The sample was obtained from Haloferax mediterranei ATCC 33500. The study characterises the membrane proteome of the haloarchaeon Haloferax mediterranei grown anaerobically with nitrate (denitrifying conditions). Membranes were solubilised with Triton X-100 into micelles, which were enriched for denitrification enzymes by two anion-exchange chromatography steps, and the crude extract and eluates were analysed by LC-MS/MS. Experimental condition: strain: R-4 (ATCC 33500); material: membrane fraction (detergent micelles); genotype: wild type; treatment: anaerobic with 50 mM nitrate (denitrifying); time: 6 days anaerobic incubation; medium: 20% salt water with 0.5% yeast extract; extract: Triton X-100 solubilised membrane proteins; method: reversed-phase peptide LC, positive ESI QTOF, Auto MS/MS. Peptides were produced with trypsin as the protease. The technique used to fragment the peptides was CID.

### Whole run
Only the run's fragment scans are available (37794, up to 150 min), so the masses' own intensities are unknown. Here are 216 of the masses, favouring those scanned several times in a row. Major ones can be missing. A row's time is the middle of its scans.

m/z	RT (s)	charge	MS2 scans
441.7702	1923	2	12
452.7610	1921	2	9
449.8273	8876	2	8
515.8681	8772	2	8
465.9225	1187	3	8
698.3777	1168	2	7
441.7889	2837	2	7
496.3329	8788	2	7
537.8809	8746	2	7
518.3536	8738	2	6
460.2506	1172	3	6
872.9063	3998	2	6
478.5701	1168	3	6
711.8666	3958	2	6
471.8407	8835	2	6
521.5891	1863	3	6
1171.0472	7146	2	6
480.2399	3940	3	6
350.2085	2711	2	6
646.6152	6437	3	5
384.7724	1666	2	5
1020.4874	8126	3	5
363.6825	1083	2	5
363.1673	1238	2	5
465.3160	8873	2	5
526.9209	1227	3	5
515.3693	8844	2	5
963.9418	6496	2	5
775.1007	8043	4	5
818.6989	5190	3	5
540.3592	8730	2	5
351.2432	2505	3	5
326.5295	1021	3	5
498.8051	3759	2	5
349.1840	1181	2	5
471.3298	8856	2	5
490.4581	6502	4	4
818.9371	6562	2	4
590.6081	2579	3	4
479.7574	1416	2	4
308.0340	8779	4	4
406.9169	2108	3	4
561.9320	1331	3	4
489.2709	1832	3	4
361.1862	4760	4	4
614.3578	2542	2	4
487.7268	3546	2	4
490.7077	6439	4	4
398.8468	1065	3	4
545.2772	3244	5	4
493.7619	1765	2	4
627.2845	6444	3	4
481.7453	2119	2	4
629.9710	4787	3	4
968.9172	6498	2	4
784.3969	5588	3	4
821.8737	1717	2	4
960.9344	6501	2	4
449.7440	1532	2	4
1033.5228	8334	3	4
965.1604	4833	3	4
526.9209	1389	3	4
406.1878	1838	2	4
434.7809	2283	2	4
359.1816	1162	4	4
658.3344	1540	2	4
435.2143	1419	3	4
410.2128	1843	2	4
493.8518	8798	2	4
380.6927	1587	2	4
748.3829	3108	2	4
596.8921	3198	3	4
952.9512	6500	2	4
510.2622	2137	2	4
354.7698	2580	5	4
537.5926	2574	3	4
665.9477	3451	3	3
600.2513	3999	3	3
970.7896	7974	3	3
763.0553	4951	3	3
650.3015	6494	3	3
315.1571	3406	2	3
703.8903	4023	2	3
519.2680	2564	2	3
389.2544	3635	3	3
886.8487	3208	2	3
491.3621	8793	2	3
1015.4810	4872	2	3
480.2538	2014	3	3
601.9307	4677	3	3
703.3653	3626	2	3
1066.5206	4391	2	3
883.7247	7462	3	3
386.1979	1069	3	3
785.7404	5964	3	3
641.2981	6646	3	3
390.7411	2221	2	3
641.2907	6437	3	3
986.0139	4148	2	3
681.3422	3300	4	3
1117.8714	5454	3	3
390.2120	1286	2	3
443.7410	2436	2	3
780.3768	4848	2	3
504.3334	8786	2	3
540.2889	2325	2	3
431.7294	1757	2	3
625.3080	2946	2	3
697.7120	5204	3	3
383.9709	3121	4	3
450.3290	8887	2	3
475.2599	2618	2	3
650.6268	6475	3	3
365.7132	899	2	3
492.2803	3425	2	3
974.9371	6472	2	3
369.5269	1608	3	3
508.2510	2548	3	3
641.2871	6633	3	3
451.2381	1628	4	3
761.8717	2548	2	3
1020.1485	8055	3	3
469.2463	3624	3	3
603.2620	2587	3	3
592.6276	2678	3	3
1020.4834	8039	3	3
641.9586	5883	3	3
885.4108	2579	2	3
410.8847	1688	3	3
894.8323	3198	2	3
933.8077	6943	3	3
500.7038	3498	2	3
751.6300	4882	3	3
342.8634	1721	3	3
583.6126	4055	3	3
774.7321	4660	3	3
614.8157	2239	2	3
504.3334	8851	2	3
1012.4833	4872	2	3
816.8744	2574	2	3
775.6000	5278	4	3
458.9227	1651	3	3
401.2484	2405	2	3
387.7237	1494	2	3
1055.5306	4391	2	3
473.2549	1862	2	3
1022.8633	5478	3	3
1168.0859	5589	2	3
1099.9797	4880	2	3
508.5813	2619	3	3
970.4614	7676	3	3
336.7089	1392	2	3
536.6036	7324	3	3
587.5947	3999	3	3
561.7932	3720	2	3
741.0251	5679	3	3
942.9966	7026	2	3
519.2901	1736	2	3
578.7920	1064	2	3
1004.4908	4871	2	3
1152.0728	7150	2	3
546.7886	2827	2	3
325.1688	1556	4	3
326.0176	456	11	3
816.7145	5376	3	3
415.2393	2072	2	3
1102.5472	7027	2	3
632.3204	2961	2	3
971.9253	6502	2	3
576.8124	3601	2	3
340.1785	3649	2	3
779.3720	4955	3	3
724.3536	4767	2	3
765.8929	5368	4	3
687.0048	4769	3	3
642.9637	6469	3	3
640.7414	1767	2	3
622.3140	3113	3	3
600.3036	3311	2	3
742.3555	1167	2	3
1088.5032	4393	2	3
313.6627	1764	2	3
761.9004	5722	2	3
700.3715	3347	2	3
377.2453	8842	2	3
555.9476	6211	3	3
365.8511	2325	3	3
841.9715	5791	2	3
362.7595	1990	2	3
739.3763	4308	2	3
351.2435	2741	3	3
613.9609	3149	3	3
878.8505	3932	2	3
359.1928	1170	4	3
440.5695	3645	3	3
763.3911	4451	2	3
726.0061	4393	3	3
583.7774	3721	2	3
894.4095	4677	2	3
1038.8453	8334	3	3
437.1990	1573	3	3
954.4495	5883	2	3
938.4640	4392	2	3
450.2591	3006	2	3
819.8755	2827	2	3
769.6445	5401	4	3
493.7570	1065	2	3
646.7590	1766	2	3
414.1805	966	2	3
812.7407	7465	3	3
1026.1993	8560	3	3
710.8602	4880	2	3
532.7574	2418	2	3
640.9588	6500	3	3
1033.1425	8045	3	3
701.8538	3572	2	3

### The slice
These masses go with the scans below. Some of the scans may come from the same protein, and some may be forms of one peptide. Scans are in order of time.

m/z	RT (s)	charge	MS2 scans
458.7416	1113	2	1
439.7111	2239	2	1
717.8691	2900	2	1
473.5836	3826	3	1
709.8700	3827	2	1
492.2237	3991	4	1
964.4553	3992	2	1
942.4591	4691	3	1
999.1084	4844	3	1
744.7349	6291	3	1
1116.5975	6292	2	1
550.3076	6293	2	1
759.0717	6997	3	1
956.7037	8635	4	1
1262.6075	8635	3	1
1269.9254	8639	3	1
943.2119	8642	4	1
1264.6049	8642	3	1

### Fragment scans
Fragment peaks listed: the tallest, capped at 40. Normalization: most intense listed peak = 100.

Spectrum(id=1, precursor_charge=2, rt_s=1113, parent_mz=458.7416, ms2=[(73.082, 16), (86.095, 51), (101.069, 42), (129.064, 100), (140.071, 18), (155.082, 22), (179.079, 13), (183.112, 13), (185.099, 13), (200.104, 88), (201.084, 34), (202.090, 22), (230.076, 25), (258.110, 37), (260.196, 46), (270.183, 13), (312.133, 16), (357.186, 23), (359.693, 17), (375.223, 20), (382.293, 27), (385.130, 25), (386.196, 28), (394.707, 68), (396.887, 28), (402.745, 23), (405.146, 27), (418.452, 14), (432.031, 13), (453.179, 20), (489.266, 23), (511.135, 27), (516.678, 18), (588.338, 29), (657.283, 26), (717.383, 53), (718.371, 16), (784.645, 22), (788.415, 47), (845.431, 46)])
Interpretation: AGAEVNDIK
Confidence: 99%
Protein: Phosphoesterase (hflC, I3R2N0)
Ions assigned:
m/z 86.095: imm L/I
m/z 101.069: a2
m/z 129.064: b2
m/z 200.104: b3
m/z 230.076: internal ND
m/z 258.110: internal GAE
m/z 260.196: y2
m/z 375.223: y3
m/z 386.196: y7-NH3²⁺
m/z 394.707: y7²⁺
m/z 489.266: y4
m/z 588.338: y5
m/z 657.283: b7
m/z 717.383: y6
m/z 788.415: y7
m/z 845.431: y8

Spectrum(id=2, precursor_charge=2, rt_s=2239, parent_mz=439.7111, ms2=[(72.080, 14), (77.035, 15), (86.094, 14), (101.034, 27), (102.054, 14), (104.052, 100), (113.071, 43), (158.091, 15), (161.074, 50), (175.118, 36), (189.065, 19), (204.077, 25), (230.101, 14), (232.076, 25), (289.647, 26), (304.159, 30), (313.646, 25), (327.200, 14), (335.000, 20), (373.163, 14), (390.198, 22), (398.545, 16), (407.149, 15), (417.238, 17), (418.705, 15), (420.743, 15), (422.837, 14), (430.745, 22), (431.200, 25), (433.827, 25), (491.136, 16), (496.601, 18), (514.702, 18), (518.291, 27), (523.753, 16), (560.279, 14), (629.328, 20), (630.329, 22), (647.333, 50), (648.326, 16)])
Interpretation: (carb)-GMETLER
Confidence: 85%
Other candidates: anything else - 15%
Protein: Phosphoesterase (hflC, I3R2N0)
Ions assigned:
m/z 86.094: imm L/I
m/z 101.034: b1
m/z 102.054: imm E
m/z 104.052: imm M
m/z 158.091: y1-NH3
m/z 175.118: y1
m/z 204.077: a2
m/z 232.076: b2
m/z 304.159: y2
m/z 518.291: y4
m/z 629.328: y5-H2O
m/z 647.333: y5

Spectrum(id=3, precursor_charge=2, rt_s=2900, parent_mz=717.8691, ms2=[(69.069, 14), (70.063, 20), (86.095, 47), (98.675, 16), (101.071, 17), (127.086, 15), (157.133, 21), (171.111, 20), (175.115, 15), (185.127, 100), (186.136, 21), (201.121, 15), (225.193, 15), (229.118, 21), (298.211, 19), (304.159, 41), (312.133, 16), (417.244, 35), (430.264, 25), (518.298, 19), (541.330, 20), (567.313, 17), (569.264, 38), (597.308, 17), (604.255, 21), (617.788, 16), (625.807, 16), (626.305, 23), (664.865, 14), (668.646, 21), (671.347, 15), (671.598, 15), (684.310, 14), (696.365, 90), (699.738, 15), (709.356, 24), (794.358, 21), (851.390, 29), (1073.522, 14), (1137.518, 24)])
Interpretation: AIIDK(carb)GM(ox)ETLER
Confidence: 85%
Other candidates: anything else - 15%
Protein: Phosphoesterase (hflC, I3R2N0)
Ions assigned:
m/z 86.095: imm L/I
m/z 157.133: a2
m/z 185.127: b2
m/z 201.121: internal ID-CO
m/z 229.118: internal ID
m/z 298.211: b3
m/z 304.159: y2
m/z 417.244: y3
m/z 518.298: y4
m/z 567.313: b5-NH3
m/z 569.264: y9²⁺
m/z 625.807: y10²⁺
m/z 626.305: y10²⁺+i
m/z 709.356: precursor-NH3²⁺
m/z 794.358: y6
m/z 851.390: y7
m/z 1073.522: y9-CH4SO
m/z 1137.518: y9

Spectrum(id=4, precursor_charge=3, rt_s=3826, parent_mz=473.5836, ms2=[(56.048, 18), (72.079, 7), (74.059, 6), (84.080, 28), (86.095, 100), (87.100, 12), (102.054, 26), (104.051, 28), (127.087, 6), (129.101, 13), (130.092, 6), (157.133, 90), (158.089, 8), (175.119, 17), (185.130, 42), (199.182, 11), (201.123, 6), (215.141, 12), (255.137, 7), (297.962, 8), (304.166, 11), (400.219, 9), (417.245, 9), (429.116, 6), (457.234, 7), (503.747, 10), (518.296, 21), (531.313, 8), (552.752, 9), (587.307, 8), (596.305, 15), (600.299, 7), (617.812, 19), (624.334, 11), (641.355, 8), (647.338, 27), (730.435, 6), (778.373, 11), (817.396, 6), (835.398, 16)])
Compared with scan 3, the neutral mass is about 15.99 Da lighter. The peaks in common include scan 3's b2, y2, y3 and y4. Shifted by that mass, divided by the ion's charge: scan 3's y6 to 778.373, y7 to 835.398, y10²⁺ to 617.812.
Interpretation: AIIDK(carb)GMETLER
Confidence: 70%
Other candidates: (carb)-AIIDKGMETLER - 15%; anything else - 15%
Too few site-determining ions to place the modification firmly.
Protein: Phosphoesterase (hflC, I3R2N0)
Ions assigned, assuming the first:
m/z 86.095: imm L/I
m/z 87.100: imm L/I+i
m/z 102.054: imm E
m/z 104.051: imm M
m/z 157.133: a2
m/z 175.119: y1
m/z 185.130: b2
m/z 215.141: internal TL
m/z 304.166: y2
m/z 400.219: y3-NH3
m/z 417.245: y3
m/z 503.747: y8²⁺
m/z 518.296: y4
m/z 552.752: y9-NH3²⁺
m/z 617.812: y10²⁺
m/z 624.334: b6-NH3
m/z 641.355: b6
m/z 647.338: y5
m/z 778.373: y6
m/z 817.396: y7-H2O
m/z 835.398: y7

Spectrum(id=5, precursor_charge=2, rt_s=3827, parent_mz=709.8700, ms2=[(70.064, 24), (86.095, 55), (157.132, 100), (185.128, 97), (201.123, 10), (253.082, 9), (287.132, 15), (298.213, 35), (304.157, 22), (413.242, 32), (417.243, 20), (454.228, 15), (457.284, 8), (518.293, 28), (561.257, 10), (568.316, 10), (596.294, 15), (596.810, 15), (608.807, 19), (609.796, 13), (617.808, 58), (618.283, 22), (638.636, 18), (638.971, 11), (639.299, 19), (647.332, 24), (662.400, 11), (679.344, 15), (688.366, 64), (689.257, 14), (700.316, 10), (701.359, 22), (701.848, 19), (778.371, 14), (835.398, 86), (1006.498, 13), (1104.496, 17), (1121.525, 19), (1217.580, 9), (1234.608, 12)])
Compared with scan 3, the neutral mass is about 16.00 Da lighter. Shared peaks include scan 3's b2, b3, y2, y3 and y4. Shifted by that mass, divided by the ion's charge: scan 3's y6 to 778.371, y7 to 835.398, y9 to 1121.525, y10²⁺ to 617.808.
Interpretation: AIIDK(carb)GMETLER
Confidence: 90%
Protein: Phosphoesterase (hflC, I3R2N0)
Ions assigned:
m/z 86.095: imm L/I
m/z 157.132: a2
m/z 185.128: b2
m/z 287.132: y2-NH3
m/z 298.213: b3
m/z 304.157: y2
m/z 413.242: b4
m/z 417.243: y3
m/z 518.293: y4
m/z 608.807: y10-H2O²⁺
m/z 617.808: y10²⁺
m/z 647.332: y5
m/z 701.359: precursor-NH3²⁺
m/z 778.371: y6
m/z 835.398: y7
m/z 1006.498: y8
m/z 1104.496: y9-NH3
m/z 1121.525: y9
m/z 1217.580: y10-NH3
m/z 1234.608: y10

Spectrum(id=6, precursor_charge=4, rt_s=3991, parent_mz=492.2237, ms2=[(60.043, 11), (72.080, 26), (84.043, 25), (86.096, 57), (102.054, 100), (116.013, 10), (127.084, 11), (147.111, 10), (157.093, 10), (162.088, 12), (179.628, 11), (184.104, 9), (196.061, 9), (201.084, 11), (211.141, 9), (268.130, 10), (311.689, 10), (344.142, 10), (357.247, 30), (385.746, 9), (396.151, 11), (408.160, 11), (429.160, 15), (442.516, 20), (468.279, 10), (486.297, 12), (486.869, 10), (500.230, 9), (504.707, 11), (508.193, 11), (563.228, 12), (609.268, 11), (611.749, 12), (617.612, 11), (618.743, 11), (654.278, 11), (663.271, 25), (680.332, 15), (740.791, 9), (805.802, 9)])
Interpretation: SPDEVIAEVDEEEEPIK and a potassium ion in place of a proton (+37.956 Da), position not fixed by the fragments
Confidence: 40%
Other candidates: anything else - 60%
Protein: Phosphoesterase (hflC, I3R2N0), if the peptide is right
Ions assigned:
m/z 60.043: a1
m/z 72.080: imm V
m/z 84.043: imm E-H2O
m/z 86.096: imm L/I
m/z 102.054: imm E
m/z 147.111: y1
m/z 157.093: a2
m/z 344.142: internal DEV
m/z 357.247: y3
m/z 429.160: b4
m/z 468.279: y4-H2O
m/z 486.297: y4
m/z 504.707: y8-H2O²⁺
m/z 563.228: y9²⁺
m/z 618.743: y10-H2O²⁺
m/z 654.278: y11-H2O²⁺
m/z 663.271: y11²⁺

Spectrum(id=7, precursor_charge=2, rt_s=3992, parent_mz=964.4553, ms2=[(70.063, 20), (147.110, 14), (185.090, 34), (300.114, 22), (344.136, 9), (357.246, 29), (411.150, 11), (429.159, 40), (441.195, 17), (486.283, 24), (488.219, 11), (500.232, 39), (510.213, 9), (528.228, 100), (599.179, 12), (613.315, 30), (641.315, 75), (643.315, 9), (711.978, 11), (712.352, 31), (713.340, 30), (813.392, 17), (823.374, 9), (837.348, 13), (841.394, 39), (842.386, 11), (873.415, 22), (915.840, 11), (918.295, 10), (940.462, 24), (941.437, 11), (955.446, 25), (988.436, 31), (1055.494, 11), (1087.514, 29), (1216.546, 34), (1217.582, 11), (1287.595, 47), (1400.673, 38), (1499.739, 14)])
Interpretation: SPDEVIAEVDEEEEPIK
Confidence: 99%
Protein: Phosphoesterase (hflC, I3R2N0)
Ions assigned:
m/z 70.063: imm P
m/z 147.110: y1
m/z 185.090: b2
m/z 300.114: b3
m/z 357.246: y3
m/z 411.150: b4-H2O
m/z 429.159: b4
m/z 441.195: internal PDEV
m/z 486.283: y4
m/z 500.232: a5
m/z 510.213: b5-H2O
m/z 528.228: b5
m/z 613.315: a6
m/z 641.315: b6
m/z 712.352: b7
m/z 813.392: a8
m/z 823.374: b8-H2O
m/z 841.394: b8
m/z 873.415: y7
m/z 940.462: b9
m/z 955.446: precursor-H2O²⁺
m/z 988.436: y8
m/z 1055.494: b10
m/z 1087.514: y9
m/z 1216.546: y10
m/z 1287.595: y11
m/z 1400.673: y12
m/z 1499.739: y13

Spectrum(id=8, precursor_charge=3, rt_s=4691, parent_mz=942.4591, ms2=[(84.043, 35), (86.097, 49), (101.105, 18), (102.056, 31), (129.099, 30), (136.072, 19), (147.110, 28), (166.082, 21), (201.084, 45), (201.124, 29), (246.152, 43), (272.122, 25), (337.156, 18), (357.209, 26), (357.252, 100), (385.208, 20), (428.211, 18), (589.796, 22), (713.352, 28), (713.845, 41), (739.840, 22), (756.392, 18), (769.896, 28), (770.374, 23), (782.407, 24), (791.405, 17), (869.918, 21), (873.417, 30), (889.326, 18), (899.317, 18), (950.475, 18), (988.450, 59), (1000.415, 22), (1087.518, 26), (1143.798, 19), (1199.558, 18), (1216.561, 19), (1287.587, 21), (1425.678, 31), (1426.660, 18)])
Against scan 7, the neutral mass is about 897.46 Da heavier. Recurring here: that scan's y1, y3, y7, y8, y9, y10 and y11. Shifted by that mass: that scan's b5 to 1425.678 (b14 here).
Interpretation: AGAEVNDIKSPDEVIAEVDEEEEPIK
Confidence: 90%
Protein: Phosphoesterase (hflC, I3R2N0)
Ions assigned:
m/z 84.043: imm E-H2O
m/z 86.097: imm L/I
m/z 102.056: imm E
m/z 147.110: y1
m/z 357.252: y3
m/z 428.211: b5
m/z 713.352: b14²⁺
m/z 769.896: b15²⁺
m/z 770.374: b8
m/z 869.918: b17²⁺
m/z 873.417: y7
m/z 988.450: y8
m/z 1087.518: y9
m/z 1199.558: y21²⁺
m/z 1216.561: y10
m/z 1287.587: y11
m/z 1425.678: b14

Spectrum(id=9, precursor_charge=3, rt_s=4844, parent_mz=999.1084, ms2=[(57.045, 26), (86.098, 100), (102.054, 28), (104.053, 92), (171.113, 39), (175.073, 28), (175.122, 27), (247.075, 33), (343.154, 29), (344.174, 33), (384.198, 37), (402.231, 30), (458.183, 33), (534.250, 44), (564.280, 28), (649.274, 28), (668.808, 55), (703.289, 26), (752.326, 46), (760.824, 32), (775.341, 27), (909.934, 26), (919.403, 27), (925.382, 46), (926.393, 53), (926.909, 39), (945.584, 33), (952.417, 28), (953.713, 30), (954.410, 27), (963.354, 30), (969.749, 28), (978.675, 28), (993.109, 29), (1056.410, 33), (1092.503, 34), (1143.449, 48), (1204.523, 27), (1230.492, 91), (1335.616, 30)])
Interpretation: YGK(carb)QLTGSDVQDMEGLSSMEFDEETR
Confidence: 25%
Other candidates: (carb)-YGKQLTGSDVQDMEGLSSMEFDEETR - 10%; anything else - 65%
Too few site-determining ions to place the modification firmly.
Protein: Phosphoesterase (hflC, I3R2N0), if the peptide is right
Ions assigned, assuming the first:
m/z 86.098: imm L/I
m/z 102.054: imm E
m/z 104.053: imm M
m/z 171.113: internal GL
m/z 175.122: y1
m/z 247.075: internal DM
m/z 458.183: internal DVQD
m/z 534.250: y4
m/z 649.274: y5
m/z 925.382: y7
m/z 926.393: y7+i
m/z 926.909: b17²⁺
m/z 993.109: precursor-H2O³⁺
m/z 1056.410: y8
m/z 1092.503: b10
m/z 1143.449: y9
m/z 1230.492: y10
m/z 1335.616: b12

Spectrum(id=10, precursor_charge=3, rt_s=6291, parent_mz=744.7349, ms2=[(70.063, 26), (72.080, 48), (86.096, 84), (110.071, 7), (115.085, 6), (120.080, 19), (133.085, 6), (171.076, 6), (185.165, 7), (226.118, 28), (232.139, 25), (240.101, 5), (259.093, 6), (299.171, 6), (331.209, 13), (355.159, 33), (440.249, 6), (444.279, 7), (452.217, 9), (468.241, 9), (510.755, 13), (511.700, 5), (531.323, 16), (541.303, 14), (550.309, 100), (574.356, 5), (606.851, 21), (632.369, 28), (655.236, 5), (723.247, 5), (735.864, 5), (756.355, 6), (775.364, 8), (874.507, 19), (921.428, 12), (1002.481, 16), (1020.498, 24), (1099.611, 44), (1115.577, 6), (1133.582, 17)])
Interpretation: IGQGESTTFVLPQELTSLVGR
Confidence: 90%
Protein: Phosphoesterase (hflC, I3R2N0)
Ions assigned:
m/z 70.063: imm P
m/z 72.080: imm V
m/z 86.096: imm L/I
m/z 120.080: imm F
m/z 226.118: internal PQ
m/z 232.139: y2
m/z 299.171: b3
m/z 331.209: y3
m/z 355.159: internal PQE
m/z 531.323: y5
m/z 541.303: y10-H2O²⁺
m/z 550.309: y10²⁺
m/z 606.851: y11²⁺
m/z 632.369: y6
m/z 756.355: b8-H2O
m/z 874.507: y8
m/z 921.428: b9
m/z 1002.481: b10-H2O
m/z 1020.498: b10
m/z 1099.611: y10
m/z 1115.577: b11-H2O
m/z 1133.582: b11

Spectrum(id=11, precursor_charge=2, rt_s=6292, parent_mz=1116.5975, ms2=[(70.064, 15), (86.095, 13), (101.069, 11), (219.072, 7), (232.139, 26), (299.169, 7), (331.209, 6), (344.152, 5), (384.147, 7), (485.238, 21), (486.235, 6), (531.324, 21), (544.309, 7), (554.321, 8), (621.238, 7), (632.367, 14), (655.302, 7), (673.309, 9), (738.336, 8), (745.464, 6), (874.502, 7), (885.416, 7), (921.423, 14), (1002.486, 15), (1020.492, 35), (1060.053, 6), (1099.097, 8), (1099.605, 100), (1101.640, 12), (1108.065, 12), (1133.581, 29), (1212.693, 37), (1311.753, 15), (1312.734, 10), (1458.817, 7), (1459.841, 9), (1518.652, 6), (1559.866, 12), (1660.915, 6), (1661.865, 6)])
Same neutral mass as scan 10, in a different charge state and at about the same time. Recurring here: that scan's b10, b11, y2, y3, y5, y6, y8 and y10.
Interpretation: IGQGESTTFVLPQELTSLVGR
Confidence: 99%
Protein: Phosphoesterase (hflC, I3R2N0)
Ions assigned:
m/z 70.064: imm P
m/z 86.095: imm L/I
m/z 101.069: imm Q
m/z 232.139: y2
m/z 299.169: b3
m/z 331.209: y3
m/z 485.238: b5
m/z 531.324: y5
m/z 632.367: y6
m/z 655.302: b7-H2O
m/z 673.309: b7
m/z 745.464: y7
m/z 874.502: y8
m/z 921.423: b9
m/z 1002.486: b10-H2O
m/z 1020.492: b10
m/z 1060.053: y20²⁺
m/z 1099.605: y10
m/z 1108.065: precursor-NH3²⁺
m/z 1133.581: b11
m/z 1212.693: y11
m/z 1311.753: y12
m/z 1458.817: y13
m/z 1559.866: y14
m/z 1660.915: y15

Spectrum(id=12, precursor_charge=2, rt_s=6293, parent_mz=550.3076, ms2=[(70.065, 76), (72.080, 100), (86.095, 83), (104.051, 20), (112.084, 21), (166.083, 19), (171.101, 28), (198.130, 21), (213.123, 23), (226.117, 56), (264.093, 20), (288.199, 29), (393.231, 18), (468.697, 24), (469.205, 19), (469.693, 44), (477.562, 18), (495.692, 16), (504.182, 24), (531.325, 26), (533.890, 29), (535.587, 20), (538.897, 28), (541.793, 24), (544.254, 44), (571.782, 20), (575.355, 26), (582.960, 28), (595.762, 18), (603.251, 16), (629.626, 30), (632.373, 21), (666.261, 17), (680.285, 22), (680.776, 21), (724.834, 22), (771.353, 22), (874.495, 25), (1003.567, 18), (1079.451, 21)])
Interpretation: PQELTSLVGR
Confidence: 35%
Other candidates: anything else - 65%
Protein: Phosphoesterase (hflC, I3R2N0), if the peptide is right
Ions assigned:
m/z 70.065: imm P
m/z 72.080: imm V
m/z 86.095: imm L/I
m/z 226.117: b2
m/z 531.325: y5
m/z 541.793: precursor-NH3²⁺
m/z 632.373: y6
m/z 874.495: y8

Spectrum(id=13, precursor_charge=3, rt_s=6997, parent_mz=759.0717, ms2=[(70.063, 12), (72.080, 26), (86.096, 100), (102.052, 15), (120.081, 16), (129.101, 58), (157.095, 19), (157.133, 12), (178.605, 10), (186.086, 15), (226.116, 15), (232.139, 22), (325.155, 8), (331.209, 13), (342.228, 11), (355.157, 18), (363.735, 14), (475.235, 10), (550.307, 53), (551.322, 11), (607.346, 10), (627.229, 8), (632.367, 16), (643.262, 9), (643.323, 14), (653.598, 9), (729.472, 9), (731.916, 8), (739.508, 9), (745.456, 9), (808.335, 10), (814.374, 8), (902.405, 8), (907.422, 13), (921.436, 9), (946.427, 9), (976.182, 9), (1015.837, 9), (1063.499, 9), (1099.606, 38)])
Interpretation: (carb)-IGQGESTTFVLPQELTSLVGR
Confidence: 35%
Other candidates: anything else - 65%
Protein: Phosphoesterase (hflC, I3R2N0), if the peptide is right
Ions assigned:
m/z 70.063: imm P
m/z 72.080: imm V
m/z 86.096: imm L/I
m/z 120.081: imm F
m/z 129.101: a1
m/z 157.095: b1
m/z 186.086: internal GQ
m/z 226.116: internal PQ
m/z 232.139: y2
m/z 331.209: y3
m/z 355.157: internal PQE
m/z 550.307: y10²⁺
m/z 632.367: y6
m/z 745.456: y7
m/z 946.427: b9-H2O
m/z 1063.499: b10
m/z 1099.606: y10

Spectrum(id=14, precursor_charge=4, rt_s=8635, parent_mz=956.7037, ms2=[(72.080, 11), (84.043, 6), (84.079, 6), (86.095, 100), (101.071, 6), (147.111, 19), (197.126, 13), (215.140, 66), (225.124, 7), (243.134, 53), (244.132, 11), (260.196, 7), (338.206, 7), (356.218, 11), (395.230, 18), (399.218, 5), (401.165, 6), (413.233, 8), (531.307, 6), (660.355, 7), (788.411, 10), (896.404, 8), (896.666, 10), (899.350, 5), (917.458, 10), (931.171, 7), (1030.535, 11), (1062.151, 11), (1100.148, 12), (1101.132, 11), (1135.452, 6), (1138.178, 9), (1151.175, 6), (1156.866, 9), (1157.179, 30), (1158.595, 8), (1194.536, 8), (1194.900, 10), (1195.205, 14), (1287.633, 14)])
Interpretation: ELLGLDDIDDILGQIDEAAEM(ox)NVEQLEQEAEAIK + a potassium ion in place of a proton (+37.956 Da) (site open)
Confidence: 40%
Other candidates: anything else - 60%
Protein: Phosphoesterase (hflC, I3R2N0), if the peptide is right
Ions assigned:
m/z 72.080: imm V
m/z 84.043: imm E-H2O
m/z 84.079: imm K-NH3
m/z 86.095: imm L/I
m/z 101.071: imm Q
m/z 147.111: y1
m/z 215.140: a2
m/z 225.124: b2-H2O
m/z 243.134: b2
m/z 260.196: y2
m/z 338.206: b3-H2O
m/z 356.218: b3
m/z 395.230: b4-H2O
m/z 401.165: internal GLDD
m/z 413.233: b4
m/z 531.307: y5
m/z 660.355: y6
m/z 788.411: y7
m/z 917.458: y8
m/z 1030.535: y9
m/z 1158.595: y10
m/z 1287.633: y11

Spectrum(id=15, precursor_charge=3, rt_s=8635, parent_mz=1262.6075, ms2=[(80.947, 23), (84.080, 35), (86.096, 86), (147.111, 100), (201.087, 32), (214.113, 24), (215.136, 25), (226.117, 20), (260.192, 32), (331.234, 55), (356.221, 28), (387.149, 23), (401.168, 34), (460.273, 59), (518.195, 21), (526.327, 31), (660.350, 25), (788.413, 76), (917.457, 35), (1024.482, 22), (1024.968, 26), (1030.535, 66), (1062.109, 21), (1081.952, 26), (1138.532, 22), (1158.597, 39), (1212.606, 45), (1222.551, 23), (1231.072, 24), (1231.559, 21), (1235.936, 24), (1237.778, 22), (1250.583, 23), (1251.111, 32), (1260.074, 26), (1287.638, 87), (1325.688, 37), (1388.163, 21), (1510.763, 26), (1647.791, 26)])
Interpretation: ELLGLDDIDDILGQIDEAAEM(ox)NVEQLEQEAEAIK
Confidence: 90%
Protein: Phosphoesterase (hflC, I3R2N0)
Ions assigned:
m/z 84.080: imm K-NH3
m/z 86.096: imm L/I
m/z 147.111: y1
m/z 201.087: internal EA
m/z 215.136: a2
m/z 331.234: y3
m/z 356.221: b3
m/z 387.149: internal EQE
m/z 401.168: internal GLDD
m/z 460.273: y4
m/z 526.327: b5
m/z 660.350: y6
m/z 788.413: y7
m/z 917.457: y8
m/z 1024.482: y18²⁺
m/z 1030.535: y9
m/z 1138.532: y20²⁺
m/z 1158.597: y10
m/z 1212.606: b11
m/z 1222.551: y22-NH3²⁺
m/z 1231.072: y22²⁺
m/z 1287.638: y11
m/z 1325.688: b12
m/z 1510.763: b14
m/z 1647.791: y14

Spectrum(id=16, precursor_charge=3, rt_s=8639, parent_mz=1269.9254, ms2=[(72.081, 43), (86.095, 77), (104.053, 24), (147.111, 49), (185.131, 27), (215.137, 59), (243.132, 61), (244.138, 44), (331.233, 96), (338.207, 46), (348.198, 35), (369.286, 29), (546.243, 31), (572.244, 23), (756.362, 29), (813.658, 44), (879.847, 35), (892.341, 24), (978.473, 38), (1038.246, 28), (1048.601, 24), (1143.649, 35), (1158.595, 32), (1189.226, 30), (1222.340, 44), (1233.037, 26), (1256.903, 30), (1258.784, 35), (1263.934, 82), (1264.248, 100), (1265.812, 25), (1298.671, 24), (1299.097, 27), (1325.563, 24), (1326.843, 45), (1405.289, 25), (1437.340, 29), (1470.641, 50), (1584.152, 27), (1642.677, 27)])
Interpretation: unidentified

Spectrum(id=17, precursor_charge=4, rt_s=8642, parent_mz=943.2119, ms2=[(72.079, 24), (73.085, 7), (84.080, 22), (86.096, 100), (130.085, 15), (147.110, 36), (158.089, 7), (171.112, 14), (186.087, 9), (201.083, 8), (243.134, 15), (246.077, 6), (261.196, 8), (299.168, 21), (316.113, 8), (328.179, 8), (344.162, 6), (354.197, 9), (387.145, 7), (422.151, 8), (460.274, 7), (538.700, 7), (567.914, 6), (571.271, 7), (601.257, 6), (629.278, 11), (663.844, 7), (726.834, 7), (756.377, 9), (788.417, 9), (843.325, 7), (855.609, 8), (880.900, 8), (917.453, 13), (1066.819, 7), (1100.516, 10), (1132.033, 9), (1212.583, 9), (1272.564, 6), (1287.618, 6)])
Against scan 15, the neutral mass is about 15.98 Da lighter. Shared peaks include scan 15's b11, y1, y4, y7, y8 and y11.
Interpretation: ELLGLDDIDDILGQIDEAAEMNVEQLEQEAEAIK
Confidence: 60%
Other candidates: anything else - 40%
Protein: Phosphoesterase (hflC, I3R2N0), if the peptide is right
Ions assigned:
m/z 72.079: imm V
m/z 84.080: imm K-NH3
m/z 86.096: imm L/I
m/z 130.085: y1-NH3
m/z 147.110: y1
m/z 171.112: internal LG
m/z 186.087: internal GQ
m/z 243.134: b2
m/z 299.168: internal LGQ
m/z 316.113: internal DEA
m/z 460.274: y4
m/z 756.377: b7
m/z 788.417: y7
m/z 880.900: y15²⁺
m/z 917.453: y8
m/z 1212.583: b11
m/z 1287.618: y11

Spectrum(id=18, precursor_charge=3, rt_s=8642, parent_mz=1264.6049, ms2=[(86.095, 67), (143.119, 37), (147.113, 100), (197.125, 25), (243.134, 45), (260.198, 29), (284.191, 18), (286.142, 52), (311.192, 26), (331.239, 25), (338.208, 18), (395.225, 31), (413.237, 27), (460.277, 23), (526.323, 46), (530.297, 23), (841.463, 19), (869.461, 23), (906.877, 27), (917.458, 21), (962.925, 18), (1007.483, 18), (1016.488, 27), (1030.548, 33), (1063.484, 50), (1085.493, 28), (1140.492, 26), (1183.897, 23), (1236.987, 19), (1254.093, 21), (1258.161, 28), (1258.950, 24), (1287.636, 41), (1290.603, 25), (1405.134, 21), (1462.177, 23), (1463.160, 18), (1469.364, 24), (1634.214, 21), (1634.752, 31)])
Interpretation: ELLGLDDIDDILGQIDEAAEMNVEQLEQEAEAIK and a sodium ion in place of a proton (+21.982 Da), position not fixed by the fragments
Confidence: 40%
Other candidates: anything else - 60%
Protein: Phosphoesterase (hflC, I3R2N0), if the peptide is right
Ions assigned:
m/z 86.095: imm L/I
m/z 147.113: y1
m/z 243.134: b2
m/z 260.198: y2
m/z 286.142: internal GLD
m/z 331.239: y3
m/z 338.208: b3-H2O
m/z 395.225: b4-H2O
m/z 413.237: b4
m/z 460.277: y4
m/z 526.323: b5
m/z 841.463: a8
m/z 869.461: b8
m/z 917.458: y8
m/z 1007.483: y18-H2O²⁺
m/z 1016.488: y18²⁺
m/z 1030.548: y9
m/z 1183.897: y32³⁺
m/z 1258.950: precursor-NH3³⁺
m/z 1287.636: y11
m/z 1290.603: y23²⁺
m/z 1462.177: y26²⁺

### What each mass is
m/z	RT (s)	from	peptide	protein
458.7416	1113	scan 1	AGAEVNDIK	hflC
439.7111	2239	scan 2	(carb)-GMETLER	hflC
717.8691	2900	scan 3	AIIDK(carb)GM(ox)ETLER	hflC
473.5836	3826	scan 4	AIIDK(carb)GMETLER (site uncertain)	hflC
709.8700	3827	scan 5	AIIDK(carb)GMETLER	hflC
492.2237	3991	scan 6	SPDEVIAEVDEEEEPIK, carrying a potassium ion in place of a proton (+37.956 Da) at an undetermined site (only a guess)	hflC, if the peptide is right
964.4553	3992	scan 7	SPDEVIAEVDEEEEPIK	hflC
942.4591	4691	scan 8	AGAEVNDIKSPDEVIAEVDEEEEPIK	hflC
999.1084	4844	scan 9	YGK(carb)QLTGSDVQDMEGLSSMEFDEETR (only a guess)	hflC, if the peptide is right
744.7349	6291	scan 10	IGQGESTTFVLPQELTSLVGR	hflC
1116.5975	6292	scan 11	IGQGESTTFVLPQELTSLVGR	hflC
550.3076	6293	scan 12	PQELTSLVGR (only a guess)	hflC, if the peptide is right
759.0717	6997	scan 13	(carb)-IGQGESTTFVLPQELTSLVGR (only a guess)	hflC, if the peptide is right
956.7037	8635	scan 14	ELLGLDDIDDILGQIDEAAEM(ox)NVEQLEQEAEAIK plus a potassium ion in place of a proton (+37.956 Da), site not determined (only a guess)	hflC, if the peptide is right
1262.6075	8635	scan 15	ELLGLDDIDDILGQIDEAAEM(ox)NVEQLEQEAEAIK	hflC
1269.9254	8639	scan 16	unknown	-
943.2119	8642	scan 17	ELLGLDDIDDILGQIDEAAEMNVEQLEQEAEAIK (uncertain)	hflC, if the peptide is right
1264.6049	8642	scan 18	ELLGLDDIDDILGQIDEAAEMNVEQLEQEAEAIK with a sodium ion in place of a proton (+21.982 Da); the site is not settled (only a guess)	hflC, if the peptide is right

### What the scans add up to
- Scans 1, 2, 3, 4, 5, 7, 8, 10, 11 and 15: 7 peptides of Phosphoesterase (hflC, I3R2N0). These scans cover residues 255-287 and 314-373 of its 426 residues. Scans 6, 9, 12, 13, 14, 17 and 18 may belong here too.